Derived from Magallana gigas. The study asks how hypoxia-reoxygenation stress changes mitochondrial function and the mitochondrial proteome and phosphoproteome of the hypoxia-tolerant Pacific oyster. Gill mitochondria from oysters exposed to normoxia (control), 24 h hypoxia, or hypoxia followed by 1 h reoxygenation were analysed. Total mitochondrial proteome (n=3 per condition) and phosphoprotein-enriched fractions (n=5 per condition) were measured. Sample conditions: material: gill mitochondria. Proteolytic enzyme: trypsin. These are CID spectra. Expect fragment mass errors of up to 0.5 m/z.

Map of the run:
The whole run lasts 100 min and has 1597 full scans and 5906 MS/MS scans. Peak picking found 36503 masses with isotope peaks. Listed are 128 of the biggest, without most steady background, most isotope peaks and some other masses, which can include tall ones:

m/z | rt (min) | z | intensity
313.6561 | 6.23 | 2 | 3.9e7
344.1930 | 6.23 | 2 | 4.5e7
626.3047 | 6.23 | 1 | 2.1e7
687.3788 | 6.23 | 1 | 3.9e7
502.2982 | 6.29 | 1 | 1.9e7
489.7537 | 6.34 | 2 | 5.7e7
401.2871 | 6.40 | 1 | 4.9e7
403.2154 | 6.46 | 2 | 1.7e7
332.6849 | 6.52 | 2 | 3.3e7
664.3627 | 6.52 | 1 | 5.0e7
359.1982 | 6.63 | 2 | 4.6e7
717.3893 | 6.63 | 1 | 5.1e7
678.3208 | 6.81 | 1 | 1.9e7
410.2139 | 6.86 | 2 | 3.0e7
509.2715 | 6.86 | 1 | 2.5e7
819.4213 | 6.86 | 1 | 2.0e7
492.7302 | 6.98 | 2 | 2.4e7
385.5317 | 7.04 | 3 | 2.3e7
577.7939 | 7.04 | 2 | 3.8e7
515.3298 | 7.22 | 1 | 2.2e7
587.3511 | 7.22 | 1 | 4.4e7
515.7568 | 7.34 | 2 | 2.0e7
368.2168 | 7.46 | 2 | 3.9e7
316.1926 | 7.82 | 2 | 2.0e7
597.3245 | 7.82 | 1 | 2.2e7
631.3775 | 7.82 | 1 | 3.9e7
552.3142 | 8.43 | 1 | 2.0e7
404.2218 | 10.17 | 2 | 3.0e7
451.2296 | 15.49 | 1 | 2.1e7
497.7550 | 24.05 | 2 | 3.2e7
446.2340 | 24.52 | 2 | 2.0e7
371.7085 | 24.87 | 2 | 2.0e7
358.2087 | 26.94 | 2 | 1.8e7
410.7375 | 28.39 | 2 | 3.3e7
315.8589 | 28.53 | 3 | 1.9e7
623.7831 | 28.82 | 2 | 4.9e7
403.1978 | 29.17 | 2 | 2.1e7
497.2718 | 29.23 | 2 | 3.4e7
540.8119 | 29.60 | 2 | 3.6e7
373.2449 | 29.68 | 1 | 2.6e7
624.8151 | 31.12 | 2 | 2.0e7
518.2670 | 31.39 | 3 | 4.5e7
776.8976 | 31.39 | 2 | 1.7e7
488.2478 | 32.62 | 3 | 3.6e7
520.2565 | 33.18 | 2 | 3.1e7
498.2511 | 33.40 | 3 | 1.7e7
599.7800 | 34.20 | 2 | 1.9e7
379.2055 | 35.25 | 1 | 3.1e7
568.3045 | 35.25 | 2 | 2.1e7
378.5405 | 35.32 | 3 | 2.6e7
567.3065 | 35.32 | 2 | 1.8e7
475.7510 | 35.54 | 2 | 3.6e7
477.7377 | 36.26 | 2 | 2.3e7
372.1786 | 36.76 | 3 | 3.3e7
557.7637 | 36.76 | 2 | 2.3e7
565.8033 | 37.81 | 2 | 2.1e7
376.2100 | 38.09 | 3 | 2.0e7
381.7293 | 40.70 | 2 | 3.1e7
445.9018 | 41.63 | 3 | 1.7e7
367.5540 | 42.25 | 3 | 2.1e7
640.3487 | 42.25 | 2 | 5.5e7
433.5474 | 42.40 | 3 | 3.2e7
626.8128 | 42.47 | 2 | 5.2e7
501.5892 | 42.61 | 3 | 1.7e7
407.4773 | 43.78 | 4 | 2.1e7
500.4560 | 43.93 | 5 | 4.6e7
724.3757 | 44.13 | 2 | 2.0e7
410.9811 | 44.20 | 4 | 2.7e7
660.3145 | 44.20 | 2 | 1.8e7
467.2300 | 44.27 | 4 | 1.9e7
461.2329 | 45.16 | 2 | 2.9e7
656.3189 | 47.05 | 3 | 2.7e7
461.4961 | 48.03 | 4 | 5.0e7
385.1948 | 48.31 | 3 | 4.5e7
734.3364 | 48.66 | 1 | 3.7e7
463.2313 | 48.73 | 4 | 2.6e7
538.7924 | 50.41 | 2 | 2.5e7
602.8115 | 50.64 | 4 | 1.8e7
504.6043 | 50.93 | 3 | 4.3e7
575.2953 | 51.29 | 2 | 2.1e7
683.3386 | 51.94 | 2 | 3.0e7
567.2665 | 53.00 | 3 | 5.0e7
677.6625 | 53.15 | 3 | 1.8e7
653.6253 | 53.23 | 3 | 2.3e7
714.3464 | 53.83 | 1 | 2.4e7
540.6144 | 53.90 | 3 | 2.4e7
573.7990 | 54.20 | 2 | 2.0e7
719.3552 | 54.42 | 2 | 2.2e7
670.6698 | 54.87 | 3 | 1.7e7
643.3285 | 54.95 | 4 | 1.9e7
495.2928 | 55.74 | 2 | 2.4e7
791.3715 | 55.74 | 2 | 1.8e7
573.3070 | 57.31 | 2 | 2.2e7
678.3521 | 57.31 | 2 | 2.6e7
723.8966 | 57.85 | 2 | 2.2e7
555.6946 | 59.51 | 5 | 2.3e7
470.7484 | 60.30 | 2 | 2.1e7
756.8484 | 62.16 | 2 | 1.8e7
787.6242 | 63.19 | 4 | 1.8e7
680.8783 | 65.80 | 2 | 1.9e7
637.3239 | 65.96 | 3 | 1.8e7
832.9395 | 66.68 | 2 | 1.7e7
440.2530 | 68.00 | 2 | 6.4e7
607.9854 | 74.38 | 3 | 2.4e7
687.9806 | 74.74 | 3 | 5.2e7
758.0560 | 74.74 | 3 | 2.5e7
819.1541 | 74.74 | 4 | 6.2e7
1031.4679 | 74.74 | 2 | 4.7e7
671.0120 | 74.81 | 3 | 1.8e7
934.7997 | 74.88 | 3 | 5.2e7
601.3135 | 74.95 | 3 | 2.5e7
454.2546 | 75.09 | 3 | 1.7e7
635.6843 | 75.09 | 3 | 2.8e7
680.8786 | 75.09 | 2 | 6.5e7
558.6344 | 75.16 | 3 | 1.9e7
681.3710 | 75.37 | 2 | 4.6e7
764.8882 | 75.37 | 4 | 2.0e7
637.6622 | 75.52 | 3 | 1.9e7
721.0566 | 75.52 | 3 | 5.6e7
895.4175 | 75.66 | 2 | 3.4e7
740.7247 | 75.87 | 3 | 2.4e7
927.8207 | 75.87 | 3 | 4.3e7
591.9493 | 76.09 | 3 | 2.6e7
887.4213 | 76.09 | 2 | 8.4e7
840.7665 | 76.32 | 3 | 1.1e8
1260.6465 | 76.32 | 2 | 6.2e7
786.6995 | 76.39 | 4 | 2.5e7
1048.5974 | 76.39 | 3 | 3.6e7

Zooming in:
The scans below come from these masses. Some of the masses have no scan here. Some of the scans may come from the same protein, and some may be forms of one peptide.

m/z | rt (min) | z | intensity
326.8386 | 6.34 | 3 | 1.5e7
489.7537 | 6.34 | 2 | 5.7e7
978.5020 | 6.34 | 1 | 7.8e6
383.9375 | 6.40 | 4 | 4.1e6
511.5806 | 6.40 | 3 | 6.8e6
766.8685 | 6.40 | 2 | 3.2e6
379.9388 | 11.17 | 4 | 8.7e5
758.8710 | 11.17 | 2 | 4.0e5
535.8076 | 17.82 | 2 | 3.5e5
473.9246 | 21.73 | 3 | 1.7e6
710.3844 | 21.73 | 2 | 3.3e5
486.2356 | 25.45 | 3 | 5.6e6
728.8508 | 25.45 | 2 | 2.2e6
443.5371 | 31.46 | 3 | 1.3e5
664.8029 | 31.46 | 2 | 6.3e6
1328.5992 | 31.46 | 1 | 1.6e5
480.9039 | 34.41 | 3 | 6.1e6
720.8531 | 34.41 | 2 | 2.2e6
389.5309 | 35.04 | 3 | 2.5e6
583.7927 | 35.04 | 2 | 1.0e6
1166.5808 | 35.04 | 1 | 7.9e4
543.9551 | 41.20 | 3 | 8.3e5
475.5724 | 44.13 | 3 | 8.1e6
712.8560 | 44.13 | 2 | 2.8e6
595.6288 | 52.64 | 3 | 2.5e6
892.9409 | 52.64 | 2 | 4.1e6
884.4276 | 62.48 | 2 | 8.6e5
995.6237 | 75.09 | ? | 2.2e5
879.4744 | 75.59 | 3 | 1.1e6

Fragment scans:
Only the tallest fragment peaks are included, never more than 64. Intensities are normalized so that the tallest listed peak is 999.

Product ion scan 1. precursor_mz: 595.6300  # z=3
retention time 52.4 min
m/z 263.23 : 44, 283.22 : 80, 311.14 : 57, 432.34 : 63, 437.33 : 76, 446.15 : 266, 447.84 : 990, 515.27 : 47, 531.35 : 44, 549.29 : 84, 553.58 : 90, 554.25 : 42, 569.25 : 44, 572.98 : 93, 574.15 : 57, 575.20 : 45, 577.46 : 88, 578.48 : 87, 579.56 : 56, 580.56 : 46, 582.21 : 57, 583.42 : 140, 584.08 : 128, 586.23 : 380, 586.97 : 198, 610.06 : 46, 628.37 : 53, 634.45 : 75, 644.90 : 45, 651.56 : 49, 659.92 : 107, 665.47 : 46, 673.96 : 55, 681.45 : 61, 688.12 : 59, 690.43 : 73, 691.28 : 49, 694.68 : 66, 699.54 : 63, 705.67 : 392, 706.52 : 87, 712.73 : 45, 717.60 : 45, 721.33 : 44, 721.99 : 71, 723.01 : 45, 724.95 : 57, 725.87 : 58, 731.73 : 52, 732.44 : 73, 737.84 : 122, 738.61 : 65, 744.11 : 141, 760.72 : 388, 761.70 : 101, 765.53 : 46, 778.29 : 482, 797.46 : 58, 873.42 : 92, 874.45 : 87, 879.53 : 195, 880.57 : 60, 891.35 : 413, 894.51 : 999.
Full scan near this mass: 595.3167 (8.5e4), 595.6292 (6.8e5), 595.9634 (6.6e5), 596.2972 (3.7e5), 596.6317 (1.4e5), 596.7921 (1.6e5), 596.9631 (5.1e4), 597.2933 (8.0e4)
Peptide call: QVADSYNIPYVETSAK
Probability correct: 90%
Identified fragments: 446.15: b8++ | 447.84: y8++ | 744.11: y13++ | 778.29: b7 | 797.46: y7 | 873.42: b8-H2O | 891.35: b8 | 894.51: y8

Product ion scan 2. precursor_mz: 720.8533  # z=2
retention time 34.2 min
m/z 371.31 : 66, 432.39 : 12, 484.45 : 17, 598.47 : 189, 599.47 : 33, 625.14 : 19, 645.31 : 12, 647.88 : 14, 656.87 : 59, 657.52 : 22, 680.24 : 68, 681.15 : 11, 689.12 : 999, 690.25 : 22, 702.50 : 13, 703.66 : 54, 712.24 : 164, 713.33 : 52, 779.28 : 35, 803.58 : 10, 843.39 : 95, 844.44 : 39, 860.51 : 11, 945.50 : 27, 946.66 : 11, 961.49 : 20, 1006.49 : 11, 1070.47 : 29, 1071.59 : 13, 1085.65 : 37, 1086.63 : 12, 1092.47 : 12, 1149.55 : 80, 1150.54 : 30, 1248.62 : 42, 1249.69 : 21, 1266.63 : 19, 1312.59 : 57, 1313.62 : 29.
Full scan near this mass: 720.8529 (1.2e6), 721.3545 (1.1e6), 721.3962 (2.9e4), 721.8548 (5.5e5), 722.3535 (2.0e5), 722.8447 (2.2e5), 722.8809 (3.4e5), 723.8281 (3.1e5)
Peptide call: KYGM[Oxidation]TMDNLPVR
Probability correct: 55%
Other possibilities: KYGMTM[Oxidation]DNLPVR, probability 40%
Localization is not certain.
Identified fragments, assuming the first: 371.31: y3 | 598.47: y5 | 599.47: y5 isotope | 656.87: y11++ | 843.39: b7 | 945.50: y8 | 946.66: y8 isotope | 1070.47: b9 | 1071.59: b9 isotope | 1248.62: b11-H2O | 1266.63: b11 | 1312.59: y11 | 1313.62: y11 isotope

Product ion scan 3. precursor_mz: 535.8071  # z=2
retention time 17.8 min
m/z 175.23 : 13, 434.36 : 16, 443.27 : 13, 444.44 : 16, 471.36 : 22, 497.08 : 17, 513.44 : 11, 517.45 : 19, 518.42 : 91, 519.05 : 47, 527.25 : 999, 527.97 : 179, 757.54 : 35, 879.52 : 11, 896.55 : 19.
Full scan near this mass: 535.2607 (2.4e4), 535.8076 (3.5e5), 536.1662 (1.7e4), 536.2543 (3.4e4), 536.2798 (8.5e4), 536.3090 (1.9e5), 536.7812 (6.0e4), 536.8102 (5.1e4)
Peptide call: not identified

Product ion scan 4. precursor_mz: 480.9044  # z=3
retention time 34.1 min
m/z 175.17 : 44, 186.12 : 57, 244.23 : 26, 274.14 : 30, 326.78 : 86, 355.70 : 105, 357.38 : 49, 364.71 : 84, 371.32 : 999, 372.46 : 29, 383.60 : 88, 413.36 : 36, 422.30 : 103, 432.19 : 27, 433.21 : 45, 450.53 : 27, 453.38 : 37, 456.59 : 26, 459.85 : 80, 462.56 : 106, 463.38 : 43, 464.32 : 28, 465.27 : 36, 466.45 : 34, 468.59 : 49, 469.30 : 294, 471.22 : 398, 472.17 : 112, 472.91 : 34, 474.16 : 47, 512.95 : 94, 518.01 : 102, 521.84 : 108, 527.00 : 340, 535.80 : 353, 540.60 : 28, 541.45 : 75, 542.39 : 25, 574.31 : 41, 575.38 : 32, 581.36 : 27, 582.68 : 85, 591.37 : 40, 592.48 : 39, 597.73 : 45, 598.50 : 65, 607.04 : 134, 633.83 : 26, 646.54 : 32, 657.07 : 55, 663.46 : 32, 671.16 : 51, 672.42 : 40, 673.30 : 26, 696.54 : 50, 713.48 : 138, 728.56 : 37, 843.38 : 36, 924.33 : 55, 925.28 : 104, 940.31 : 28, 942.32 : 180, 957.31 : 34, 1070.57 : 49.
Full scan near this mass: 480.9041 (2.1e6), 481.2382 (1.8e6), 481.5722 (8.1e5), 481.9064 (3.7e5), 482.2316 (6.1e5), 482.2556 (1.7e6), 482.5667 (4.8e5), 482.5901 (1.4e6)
Peptide call: KYGM[Oxidation]TMDNLPVR
Probability correct: 65%
Other possibilities: KYGMTM[Oxidation]DNLPVR, probability 35%
Localization is not certain.
Identified fragments, assuming the first: 355.70: b6-H2O++ | 357.38: y6++ | 364.71: b6++ | 371.32: y3 | 372.46: y3 isotope | 422.30: b7++ | 527.00: b9-H2O++ | 535.80: b9++ | 581.36: y5-NH3 | 598.50: y5 | 633.83: b11++ | 657.07: y11++ | 713.48: y6 | 728.56: b6 | 843.38: b7 | 957.31: b8 | 1070.57: b9

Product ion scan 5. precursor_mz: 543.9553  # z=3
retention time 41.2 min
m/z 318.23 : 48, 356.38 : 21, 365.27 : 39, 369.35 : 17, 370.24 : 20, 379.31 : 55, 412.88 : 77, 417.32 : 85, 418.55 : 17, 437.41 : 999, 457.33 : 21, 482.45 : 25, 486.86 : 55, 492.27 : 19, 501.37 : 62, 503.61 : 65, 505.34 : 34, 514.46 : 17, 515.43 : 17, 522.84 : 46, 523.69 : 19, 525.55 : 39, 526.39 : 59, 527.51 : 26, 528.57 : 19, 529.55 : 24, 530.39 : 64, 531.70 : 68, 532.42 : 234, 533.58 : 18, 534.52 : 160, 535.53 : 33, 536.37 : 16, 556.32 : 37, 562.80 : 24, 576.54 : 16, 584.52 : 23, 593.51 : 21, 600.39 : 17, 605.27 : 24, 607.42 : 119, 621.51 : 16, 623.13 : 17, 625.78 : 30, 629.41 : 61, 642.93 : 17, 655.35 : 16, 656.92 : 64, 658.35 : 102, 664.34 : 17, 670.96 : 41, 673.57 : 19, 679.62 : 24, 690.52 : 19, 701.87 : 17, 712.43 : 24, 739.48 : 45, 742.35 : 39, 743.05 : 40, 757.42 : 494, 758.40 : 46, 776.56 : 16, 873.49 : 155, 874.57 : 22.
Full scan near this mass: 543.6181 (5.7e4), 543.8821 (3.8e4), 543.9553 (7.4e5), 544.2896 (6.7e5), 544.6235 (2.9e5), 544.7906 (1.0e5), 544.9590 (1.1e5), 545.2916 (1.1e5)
Peptide call: VKDADEVPM[Oxidation]VLVGNK
Probability correct: 99%
Identified fragments: 318.23: y3 | 379.31: b7++ | 417.32: y4 | 437.41: y8++ | 486.86: y9++ | 530.39: y5 | 607.42: b11++ | 629.41: y6 | 656.92: b12++ | 658.35: b6 | 757.42: b7 | 758.40: b7 isotope | 873.49: y8 | 874.57: y8 isotope

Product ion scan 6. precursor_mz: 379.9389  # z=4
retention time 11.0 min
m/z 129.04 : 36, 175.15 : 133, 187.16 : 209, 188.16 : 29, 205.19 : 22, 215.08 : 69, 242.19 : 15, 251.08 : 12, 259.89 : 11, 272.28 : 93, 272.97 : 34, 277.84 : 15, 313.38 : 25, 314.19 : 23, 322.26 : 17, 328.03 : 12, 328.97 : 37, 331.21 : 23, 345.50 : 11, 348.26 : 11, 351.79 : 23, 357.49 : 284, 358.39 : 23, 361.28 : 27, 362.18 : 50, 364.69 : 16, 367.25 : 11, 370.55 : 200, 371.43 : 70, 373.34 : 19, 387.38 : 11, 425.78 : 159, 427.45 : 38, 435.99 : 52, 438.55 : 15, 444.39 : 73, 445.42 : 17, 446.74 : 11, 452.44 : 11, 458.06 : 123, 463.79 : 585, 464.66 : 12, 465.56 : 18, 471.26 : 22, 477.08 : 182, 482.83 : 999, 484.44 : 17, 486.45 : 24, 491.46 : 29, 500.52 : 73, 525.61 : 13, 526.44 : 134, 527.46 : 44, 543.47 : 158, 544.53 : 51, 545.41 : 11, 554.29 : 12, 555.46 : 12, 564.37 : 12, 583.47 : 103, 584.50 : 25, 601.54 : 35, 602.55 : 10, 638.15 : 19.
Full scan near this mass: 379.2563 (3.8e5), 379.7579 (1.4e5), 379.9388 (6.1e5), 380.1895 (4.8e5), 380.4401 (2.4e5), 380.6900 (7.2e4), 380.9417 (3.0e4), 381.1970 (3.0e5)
Peptide call: AGNFKEMNAAHQAK
Probability correct: 99%
Identified fragments: 129.04: b2 | 215.08: a3 | 425.78: y11+++ | 435.99: y8++ | 463.79: y12+++

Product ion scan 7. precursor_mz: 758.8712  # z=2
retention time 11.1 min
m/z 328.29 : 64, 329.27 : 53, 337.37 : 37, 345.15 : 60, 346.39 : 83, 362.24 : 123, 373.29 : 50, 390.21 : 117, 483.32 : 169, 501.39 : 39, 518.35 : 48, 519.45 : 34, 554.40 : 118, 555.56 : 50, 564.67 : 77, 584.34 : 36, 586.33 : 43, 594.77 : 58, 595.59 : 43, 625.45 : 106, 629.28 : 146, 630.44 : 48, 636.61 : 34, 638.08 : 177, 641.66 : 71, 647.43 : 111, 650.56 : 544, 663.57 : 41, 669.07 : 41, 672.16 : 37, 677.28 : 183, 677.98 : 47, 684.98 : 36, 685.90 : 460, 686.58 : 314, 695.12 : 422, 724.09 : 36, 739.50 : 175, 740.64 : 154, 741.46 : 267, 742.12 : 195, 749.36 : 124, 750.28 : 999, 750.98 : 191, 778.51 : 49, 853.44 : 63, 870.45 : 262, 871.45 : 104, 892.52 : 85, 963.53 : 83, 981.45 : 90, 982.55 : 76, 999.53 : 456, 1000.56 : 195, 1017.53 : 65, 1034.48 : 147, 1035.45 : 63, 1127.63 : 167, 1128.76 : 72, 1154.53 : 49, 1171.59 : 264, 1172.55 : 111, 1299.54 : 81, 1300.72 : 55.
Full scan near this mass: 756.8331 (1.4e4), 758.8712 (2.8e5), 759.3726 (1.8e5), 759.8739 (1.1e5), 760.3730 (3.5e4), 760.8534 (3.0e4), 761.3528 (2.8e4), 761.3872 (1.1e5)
Peptide call: AGNFKEMNAAHQAK
Probability correct: 99%
Identified fragments: 328.29: y3-H2O | 346.39: y3 | 362.24: a4 | 373.29: b4-NH3 | 390.21: b4 | 483.32: y4 | 501.39: b5-NH3 | 518.35: b5 | 554.40: y5 | 555.56: y5 isotope | 586.33: b11++ | 625.45: y6 | 629.28: b6-H2O | 638.08: y11++ | 647.43: b6 | 650.56: b12++ | 685.90: b13++ or y12-H2O++ | 695.12: y12++ | 739.50: y7 | 750.28: prec-H2O++ | 778.51: b7 | 853.44: y8-NH3 | 870.45: y8 | 871.45: y8 isotope | 892.52: b8 | 963.53: b9 | 981.45: y9-H2O | 999.53: y9 | 1000.56: y9 isotope | 1017.53: b10-NH3 | 1034.48: b10 | 1035.45: b10 isotope | 1127.63: y10 | 1128.76: y10 isotope | 1154.53: b11-NH3 | 1171.59: b11 | 1172.55: b11 isotope | 1299.54: b12 | 1300.72: b12 isotope

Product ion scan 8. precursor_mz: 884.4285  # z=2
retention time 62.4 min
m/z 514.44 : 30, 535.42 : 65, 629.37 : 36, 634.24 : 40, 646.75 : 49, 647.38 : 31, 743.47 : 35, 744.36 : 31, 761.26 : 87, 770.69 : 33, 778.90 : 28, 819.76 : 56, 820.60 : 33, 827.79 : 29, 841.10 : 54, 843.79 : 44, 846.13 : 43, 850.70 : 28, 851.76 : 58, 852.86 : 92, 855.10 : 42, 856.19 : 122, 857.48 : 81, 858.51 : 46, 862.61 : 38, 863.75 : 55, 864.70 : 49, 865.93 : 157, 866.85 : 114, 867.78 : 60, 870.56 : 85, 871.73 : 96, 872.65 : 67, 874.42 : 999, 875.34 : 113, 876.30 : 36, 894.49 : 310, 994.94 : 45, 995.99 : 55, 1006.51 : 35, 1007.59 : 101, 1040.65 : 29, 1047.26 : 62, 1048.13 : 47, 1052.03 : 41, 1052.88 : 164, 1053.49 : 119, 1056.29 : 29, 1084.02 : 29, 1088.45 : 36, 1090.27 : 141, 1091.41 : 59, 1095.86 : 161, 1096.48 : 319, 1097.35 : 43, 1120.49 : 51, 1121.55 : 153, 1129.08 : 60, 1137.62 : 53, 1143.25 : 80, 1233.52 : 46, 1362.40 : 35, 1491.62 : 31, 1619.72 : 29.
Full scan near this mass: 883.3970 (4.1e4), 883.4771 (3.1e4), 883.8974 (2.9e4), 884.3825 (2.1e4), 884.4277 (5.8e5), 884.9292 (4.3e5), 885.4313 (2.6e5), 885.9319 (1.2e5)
Against scan 1, this peptide measures about 17.03 Da lighter. Recurring here: scan 1's y8. Shifted by that mass: scan 1's b7 to 761.26, b8 to 874.42.
Peptide call: [Gln->pyro-Glu]-QVADSYNIPYVETSAK
Probability correct: 99%
Identified fragments: 535.42: y5 | 629.37: b6-H2O | 647.38: b6 | 743.47: b7-H2O | 761.26: b7 | 857.48: b8-NH3 | 858.51: b8-NH3 isotope | 874.42: b8 | 875.34: b8 isotope | 894.49: y8 | 1007.59: y9 | 1121.55: y10 | 1233.52: b11

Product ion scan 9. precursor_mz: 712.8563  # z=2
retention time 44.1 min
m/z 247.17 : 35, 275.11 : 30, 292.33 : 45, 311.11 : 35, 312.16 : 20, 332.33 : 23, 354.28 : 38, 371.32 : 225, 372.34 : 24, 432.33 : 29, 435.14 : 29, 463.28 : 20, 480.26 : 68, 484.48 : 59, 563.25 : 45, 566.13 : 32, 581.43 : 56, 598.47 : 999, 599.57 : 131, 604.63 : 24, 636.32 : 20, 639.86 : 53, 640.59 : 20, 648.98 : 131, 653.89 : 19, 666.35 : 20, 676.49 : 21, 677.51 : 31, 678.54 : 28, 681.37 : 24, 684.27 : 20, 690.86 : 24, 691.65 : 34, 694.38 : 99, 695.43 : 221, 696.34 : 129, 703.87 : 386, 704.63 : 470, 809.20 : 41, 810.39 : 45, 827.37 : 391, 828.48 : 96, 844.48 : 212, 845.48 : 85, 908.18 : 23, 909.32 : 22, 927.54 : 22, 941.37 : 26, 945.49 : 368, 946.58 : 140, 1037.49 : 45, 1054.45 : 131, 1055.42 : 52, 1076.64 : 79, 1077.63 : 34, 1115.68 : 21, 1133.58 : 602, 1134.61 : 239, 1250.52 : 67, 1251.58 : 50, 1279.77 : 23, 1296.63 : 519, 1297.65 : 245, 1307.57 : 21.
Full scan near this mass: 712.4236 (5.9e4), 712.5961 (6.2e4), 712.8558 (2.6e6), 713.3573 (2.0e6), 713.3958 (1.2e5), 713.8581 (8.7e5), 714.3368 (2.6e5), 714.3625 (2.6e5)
Peptide call: KYGMTMDNLPVR
Probability correct: 99%
Identified fragments: 275.11: b2-NH3 | 292.33: b2 | 332.33: b3-NH3 | 354.28: y3-NH3 | 371.32: y3 | 372.34: y3 isotope | 463.28: b4-NH3 | 480.26: b4 | 484.48: y4 | 563.25: b5-H2O | 598.47: y5 | 599.57: y5 isotope | 648.98: y11++ | 694.38: b6-H2O | 695.43: y6-H2O | 696.34: y6-H2O isotope | 703.87: prec-H2O++ | 810.39: b7-NH3 | 827.37: b7 | 828.48: b7 isotope | 844.48: y7 | 845.48: y7 isotope | 927.54: y8-H2O | 941.37: b8 | 945.49: y8 | 946.58: y8 isotope | 1037.49: b9-NH3 | 1054.45: b9 | 1055.42: b9 isotope | 1076.64: y9 | 1077.63: y9 isotope | 1133.58: y10 | 1134.61: y10 isotope | 1250.52: b11 | 1251.58: b11 isotope | 1296.63: y11 | 1297.65: y11 isotope

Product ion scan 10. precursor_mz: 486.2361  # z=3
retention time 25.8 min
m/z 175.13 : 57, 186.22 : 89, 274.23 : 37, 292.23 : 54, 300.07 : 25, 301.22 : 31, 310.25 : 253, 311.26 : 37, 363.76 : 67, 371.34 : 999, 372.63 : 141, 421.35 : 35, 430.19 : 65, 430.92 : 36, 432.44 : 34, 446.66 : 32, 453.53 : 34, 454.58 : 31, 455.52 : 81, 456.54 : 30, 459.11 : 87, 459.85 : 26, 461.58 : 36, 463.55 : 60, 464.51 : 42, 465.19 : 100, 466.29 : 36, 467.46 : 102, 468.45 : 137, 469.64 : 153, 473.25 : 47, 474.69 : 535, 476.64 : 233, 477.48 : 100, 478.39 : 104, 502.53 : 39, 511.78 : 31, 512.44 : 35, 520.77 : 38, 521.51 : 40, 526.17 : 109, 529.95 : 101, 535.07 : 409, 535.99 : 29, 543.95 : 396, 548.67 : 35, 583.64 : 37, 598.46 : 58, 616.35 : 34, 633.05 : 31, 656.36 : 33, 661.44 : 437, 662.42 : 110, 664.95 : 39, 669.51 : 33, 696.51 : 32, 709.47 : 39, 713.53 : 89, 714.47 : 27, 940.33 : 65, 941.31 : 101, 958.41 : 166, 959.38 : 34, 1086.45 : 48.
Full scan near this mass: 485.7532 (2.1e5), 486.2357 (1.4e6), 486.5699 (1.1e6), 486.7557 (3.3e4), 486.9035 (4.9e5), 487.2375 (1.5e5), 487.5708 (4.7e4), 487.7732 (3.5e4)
Against scan 9, this peptide measures about 31.99 Da heavier. Recurring here: that scan's b2, y3 and y5. Moved by the same mass, divided by the ion's charge: scan 9's b9 to 1086.45, y11++ to 664.95.
Peptide call: KYGM[Oxidation]TM[Oxidation]DNLPVR
Probability correct: 99%
Identified fragments: 186.22: y3++ | 292.23: b2 | 371.34: y3 | 372.63: b6++ | 430.19: b7++ | 478.39: b8-H2O++ or b4-H2O | 535.07: b9-H2O++ | 543.95: b9++ | 598.46: y5 | 664.95: y11++ | 713.53: y6 | 714.47: y6 isotope | 1086.45: b9

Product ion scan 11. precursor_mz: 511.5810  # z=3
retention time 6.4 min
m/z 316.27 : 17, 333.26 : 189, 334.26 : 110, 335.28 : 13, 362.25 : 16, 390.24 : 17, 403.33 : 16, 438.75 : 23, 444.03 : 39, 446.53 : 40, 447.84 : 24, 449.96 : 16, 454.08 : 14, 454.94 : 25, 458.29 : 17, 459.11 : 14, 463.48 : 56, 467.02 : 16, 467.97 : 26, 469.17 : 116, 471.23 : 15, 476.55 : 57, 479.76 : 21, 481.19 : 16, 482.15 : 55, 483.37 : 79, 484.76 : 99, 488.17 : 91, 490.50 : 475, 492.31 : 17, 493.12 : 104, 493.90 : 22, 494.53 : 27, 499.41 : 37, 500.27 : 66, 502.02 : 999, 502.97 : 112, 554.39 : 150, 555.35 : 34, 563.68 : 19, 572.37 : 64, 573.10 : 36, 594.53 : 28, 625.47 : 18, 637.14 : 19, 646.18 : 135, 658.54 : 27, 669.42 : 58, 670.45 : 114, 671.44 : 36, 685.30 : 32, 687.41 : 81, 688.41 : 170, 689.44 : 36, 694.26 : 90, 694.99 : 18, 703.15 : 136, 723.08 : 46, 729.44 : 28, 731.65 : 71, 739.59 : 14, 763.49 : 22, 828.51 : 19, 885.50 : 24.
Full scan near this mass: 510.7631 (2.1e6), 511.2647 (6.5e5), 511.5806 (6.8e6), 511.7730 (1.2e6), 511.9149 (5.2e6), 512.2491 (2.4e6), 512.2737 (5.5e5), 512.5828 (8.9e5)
Relative to scan 7, this peptide measures about 15.99 Da heavier. Recurring here: scan 7's y4 and y5. Moved by the same mass, divided by the ion's charge: scan 7's b12++ to 658.54, y11++ to 646.18, y12++ to 703.15.
Peptide call: AGNFKEM[Oxidation]NAAHQAK
Probability correct: 99%
Identified fragments: 454.94: b8++ | 469.17: y12+++ | 483.37: y4 | 488.17: y13+++ | 490.50: b9++ | 500.27: b5-H2O | 554.39: y5 | 555.35: y5 isotope | 572.37: y10++ | 646.18: y11++ | 658.54: b12++ | 703.15: y12++

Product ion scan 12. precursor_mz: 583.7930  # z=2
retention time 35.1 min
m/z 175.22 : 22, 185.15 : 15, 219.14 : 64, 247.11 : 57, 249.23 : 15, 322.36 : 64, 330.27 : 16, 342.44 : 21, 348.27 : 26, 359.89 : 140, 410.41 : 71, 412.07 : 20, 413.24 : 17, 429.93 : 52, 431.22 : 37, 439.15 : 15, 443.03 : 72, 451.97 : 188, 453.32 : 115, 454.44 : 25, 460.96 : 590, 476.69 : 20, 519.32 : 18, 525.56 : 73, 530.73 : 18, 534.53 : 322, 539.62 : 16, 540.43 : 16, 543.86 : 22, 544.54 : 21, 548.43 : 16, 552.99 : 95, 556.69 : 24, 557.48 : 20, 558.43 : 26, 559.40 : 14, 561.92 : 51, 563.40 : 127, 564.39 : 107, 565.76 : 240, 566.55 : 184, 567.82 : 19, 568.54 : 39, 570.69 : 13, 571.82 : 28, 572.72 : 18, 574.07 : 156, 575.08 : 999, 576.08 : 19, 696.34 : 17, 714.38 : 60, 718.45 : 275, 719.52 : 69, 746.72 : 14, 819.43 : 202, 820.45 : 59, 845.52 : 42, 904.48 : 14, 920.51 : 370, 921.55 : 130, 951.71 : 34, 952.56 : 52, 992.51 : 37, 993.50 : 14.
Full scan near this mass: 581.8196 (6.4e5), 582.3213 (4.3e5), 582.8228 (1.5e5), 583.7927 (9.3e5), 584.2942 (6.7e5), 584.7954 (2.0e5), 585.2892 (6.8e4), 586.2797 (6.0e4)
Peptide call: VFTTHQMFR
Probability correct: 99%
Identified fragments: 175.22: y1 | 219.14: a2 | 247.11: b2 | 322.36: y2 | 348.27: b3 | 359.89: y5++ | 410.41: y6++ | 431.22: b4-H2O | 451.97: y7-H2O++ | 453.32: y3 | 454.44: y3 isotope | 460.96: y7++ | 534.53: y8++ | 558.43: a5 | 575.08: prec-H2O++ | 714.38: b6 | 718.45: y5 | 719.52: y5 isotope | 819.43: y6 | 820.45: y6 isotope | 845.52: b7 | 920.51: y7 | 921.55: y7 isotope | 992.51: b8 | 993.50: b8 isotope

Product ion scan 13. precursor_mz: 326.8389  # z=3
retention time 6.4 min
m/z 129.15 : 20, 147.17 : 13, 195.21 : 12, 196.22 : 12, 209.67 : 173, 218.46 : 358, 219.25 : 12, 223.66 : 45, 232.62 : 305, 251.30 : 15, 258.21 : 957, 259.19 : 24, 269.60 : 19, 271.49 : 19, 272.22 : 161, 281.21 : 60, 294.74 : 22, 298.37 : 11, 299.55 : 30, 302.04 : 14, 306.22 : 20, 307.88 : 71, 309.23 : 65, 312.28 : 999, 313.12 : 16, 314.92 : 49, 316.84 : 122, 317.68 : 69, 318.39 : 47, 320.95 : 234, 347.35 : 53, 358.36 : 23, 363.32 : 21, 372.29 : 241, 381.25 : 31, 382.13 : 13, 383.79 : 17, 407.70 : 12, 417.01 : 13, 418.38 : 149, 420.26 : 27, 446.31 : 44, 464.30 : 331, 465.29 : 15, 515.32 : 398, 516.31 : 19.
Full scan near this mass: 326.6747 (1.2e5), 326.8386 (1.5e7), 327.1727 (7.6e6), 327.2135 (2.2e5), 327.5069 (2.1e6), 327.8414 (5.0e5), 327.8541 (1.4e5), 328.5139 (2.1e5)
Peptide call: GHAPTPAEAK
Probability correct: 99%
Identified fragments: 209.67: y4++ | 218.46: y2 | 232.62: b5++ | 258.21: y5++ | 272.22: b6-H2O++ | 281.21: b6++ | 316.84: b7++ | 320.95: prec-H2O+++ | 347.35: y3 | 363.32: b4 | 372.29: b8-H2O++ | 381.25: b8++ | 418.38: y4 | 446.31: b5-H2O | 464.30: b5 | 465.29: b5 isotope | 515.32: y5 | 516.31: y5 isotope

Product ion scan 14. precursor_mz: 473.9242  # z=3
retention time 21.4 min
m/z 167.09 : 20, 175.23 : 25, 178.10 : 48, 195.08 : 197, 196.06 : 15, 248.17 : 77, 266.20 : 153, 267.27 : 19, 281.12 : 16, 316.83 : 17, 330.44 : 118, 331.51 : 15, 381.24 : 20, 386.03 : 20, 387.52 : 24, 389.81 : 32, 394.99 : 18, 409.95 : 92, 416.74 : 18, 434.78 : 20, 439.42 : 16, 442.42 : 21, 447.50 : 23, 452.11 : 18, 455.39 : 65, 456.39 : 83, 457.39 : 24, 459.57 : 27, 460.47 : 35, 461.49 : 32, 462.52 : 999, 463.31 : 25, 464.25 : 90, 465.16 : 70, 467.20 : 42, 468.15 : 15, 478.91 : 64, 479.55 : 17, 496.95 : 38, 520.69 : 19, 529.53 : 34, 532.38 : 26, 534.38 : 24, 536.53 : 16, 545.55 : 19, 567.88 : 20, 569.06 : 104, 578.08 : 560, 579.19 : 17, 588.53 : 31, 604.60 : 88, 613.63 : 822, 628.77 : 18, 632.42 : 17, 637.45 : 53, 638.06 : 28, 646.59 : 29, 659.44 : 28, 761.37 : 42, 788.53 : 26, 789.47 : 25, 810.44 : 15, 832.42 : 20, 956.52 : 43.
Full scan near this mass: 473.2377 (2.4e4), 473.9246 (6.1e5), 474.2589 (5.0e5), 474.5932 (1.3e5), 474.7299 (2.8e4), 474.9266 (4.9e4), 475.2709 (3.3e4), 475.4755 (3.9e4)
Relative to scan 13, the neutral mass is about 441.26 Da heavier. The peaks in common include that scan's b5 and b8++. Shifted by that mass, divided by the ion's charge: that scan's y2 to 659.44 (y6 here), y3 to 788.53 (y7 here), y5 to 956.52 (y9 here), y5++ to 478.91 (y9++ here).
Peptide call: GHAPTPAEAKELAK
Probability correct: 99%
Identified fragments: 195.08: b2 | 248.17: b3-H2O | 266.20: b3 | 330.44: y6++ | 381.24: b8++ | 464.25: b5 | 478.91: y9++ | 529.53: y10++ | 569.06: y11-H2O++ | 578.08: y11++ | 588.53: y5 | 604.60: y12-H2O++ | 613.63: y12++ | 637.45: b13++ | 659.44: y6 | 761.37: b8 | 788.53: y7 | 832.42: b9 | 956.52: y9

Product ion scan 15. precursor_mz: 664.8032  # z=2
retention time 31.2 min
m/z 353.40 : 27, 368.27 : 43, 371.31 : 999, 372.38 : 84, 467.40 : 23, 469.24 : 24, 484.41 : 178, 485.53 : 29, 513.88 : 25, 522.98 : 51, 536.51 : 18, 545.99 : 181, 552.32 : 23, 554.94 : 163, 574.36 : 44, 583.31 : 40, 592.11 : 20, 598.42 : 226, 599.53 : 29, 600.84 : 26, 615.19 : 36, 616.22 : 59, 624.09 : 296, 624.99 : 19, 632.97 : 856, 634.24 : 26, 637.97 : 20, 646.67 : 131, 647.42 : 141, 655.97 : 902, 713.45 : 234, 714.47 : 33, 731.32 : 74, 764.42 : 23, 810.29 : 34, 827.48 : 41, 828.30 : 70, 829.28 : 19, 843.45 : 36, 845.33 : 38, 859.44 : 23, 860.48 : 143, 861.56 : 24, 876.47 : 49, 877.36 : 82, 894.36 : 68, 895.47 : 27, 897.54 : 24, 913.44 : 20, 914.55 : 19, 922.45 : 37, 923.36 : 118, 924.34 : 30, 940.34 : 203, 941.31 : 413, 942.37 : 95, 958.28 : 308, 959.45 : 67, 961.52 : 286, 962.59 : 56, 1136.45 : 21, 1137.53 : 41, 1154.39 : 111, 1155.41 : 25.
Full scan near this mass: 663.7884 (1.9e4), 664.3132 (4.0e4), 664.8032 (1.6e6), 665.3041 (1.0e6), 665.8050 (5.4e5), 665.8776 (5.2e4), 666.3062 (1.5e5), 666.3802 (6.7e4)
Relative to scan 10, the neutral mass is about 128.09 Da lighter. Recurring here: that scan's y3, y5 and y6. Shifted by that mass: that scan's b9 to 958.28 (b8 here).
Peptide call: YGM[Oxidation]TM[Oxidation]DNLPVR
Probability correct: 99%
Identified fragments: 368.27: b3 | 371.31: y3 | 372.38: y3 isotope | 467.40: y4-NH3 | 469.24: b4 | 484.41: y4 | 485.53: y4 isotope | 545.99: y9-H2O++ | 554.94: y9++ | 583.31: y10++ | 598.42: y5 | 599.53: y5 isotope | 616.22: b5 | 655.97: prec-H2O++ | 713.45: y6 | 714.47: y6 isotope | 731.32: b6 | 828.30: b7-NH3 | 829.28: b7-NH3 isotope | 843.45: y7-NH3 | 845.33: b7 | 860.48: y7 | 861.56: y7 isotope | 940.34: b8-H2O | 941.31: b8-NH3 | 942.37: b8-NH3 isotope | 958.28: b8 | 959.45: b8 isotope | 961.52: y8 | 962.59: y8 isotope | 1136.45: b10-H2O | 1137.53: b10-NH3 | 1154.39: b10 | 1155.41: b10 isotope

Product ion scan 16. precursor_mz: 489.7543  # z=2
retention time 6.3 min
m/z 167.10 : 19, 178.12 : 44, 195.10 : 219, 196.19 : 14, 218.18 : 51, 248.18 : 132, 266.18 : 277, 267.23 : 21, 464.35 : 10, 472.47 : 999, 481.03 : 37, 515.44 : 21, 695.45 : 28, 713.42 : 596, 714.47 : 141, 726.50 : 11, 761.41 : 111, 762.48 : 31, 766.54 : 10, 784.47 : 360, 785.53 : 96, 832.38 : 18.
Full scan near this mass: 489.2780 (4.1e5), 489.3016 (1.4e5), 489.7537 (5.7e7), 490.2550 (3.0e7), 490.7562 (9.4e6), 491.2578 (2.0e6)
Same neutral mass as scan 13, at another charge and at about the same time. Shared peaks include scan 13's b5, y2 and y5.
Peptide call: GHAPTPAEAK
Probability correct: 99%
Identified fragments: 167.10: a2 | 178.12: b2-NH3 | 195.10: b2 | 218.18: y2 | 248.18: b3-H2O | 266.18: b3 | 464.35: b5 | 481.03: prec-H2O++ | 515.44: y5 | 695.45: y7-H2O | 713.42: y7 | 714.47: y7 isotope | 761.41: b8 | 762.48: b8 isotope | 766.54: y8-H2O | 784.47: y8 | 785.53: y8 isotope | 832.38: b9

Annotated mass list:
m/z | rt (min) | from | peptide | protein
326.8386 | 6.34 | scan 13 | GHAPTPAEAK | Uncharacterized protein (K1R4R5)
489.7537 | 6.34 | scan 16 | GHAPTPAEAK | Uncharacterized protein (K1R4R5)
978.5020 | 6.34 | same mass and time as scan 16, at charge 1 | GHAPTPAEAK | Uncharacterized protein (K1R4R5)
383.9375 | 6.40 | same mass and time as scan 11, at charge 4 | AGNFKEM[Oxidation]NAAHQAK | Uncharacterized protein (K1R4R5)
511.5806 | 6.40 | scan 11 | AGNFKEM[Oxidation]NAAHQAK | Uncharacterized protein (K1R4R5)
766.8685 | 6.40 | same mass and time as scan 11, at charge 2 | AGNFKEM[Oxidation]NAAHQAK | Uncharacterized protein (K1R4R5)
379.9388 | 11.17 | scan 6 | AGNFKEMNAAHQAK | Uncharacterized protein (K1R4R5)
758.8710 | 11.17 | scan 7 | AGNFKEMNAAHQAK | Uncharacterized protein (K1R4R5)
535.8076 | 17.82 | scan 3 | not assigned | -
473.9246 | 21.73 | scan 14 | GHAPTPAEAKELAK | Uncharacterized protein (K1R4R5)
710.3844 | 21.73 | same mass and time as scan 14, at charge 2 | GHAPTPAEAKELAK | Uncharacterized protein (K1R4R5)
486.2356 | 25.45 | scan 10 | KYGM[Oxidation]TM[Oxidation]DNLPVR | Uncharacterized protein (K1R4R5)
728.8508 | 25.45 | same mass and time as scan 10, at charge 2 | KYGM[Oxidation]TM[Oxidation]DNLPVR | Uncharacterized protein (K1R4R5)
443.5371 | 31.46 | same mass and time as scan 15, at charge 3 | YGM[Oxidation]TM[Oxidation]DNLPVR | Uncharacterized protein (K1R4R5)
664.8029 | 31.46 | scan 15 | YGM[Oxidation]TM[Oxidation]DNLPVR | Uncharacterized protein (K1R4R5)
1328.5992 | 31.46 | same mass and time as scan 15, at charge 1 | YGM[Oxidation]TM[Oxidation]DNLPVR | Uncharacterized protein (K1R4R5)
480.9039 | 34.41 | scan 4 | KYGM[Oxidation]TMDNLPVR (site uncertain) | Uncharacterized protein (K1R4R5)
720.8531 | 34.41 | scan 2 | KYGM[Oxidation]TMDNLPVR (site uncertain) | Uncharacterized protein (K1R4R5)
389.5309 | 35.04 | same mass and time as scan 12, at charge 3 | VFTTHQMFR | Uncharacterized protein (K1R4R5)
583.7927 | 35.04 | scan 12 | VFTTHQMFR | Uncharacterized protein (K1R4R5)
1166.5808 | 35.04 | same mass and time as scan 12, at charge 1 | VFTTHQMFR | Uncharacterized protein (K1R4R5)
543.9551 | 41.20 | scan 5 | VKDADEVPM[Oxidation]VLVGNK | small monomeric GTPase (A0A8W8N2Q5)
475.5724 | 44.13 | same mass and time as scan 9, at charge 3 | KYGMTMDNLPVR | Uncharacterized protein (K1R4R5)
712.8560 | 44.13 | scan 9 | KYGMTMDNLPVR | Uncharacterized protein (K1R4R5)
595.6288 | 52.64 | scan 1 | QVADSYNIPYVETSAK | small monomeric GTPase (A0A8W8N2Q5)
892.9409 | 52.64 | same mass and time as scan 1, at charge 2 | QVADSYNIPYVETSAK | small monomeric GTPase (A0A8W8N2Q5)
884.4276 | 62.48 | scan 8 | [Gln->pyro-Glu]-QVADSYNIPYVETSAK | small monomeric GTPase (A0A8W8N2Q5)
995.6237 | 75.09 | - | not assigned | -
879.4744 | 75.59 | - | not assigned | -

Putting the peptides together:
- Scans 1, 5 and 8: 2 peptides of small monomeric GTPase (A0A8W8N2Q5, Magallana gigas). These scans cover residues 103-117 and 132-147 of its 184 residues.
- Scans 2, 4, 6, 7, 9, 10, 11, 12, 13, 14, 15 and 16: 6 peptides of Uncharacterized protein (CGI_10005411, K1R4R5, Magallana gigas). These scans cover residues 21-60 and 84-92 of its 100 residues.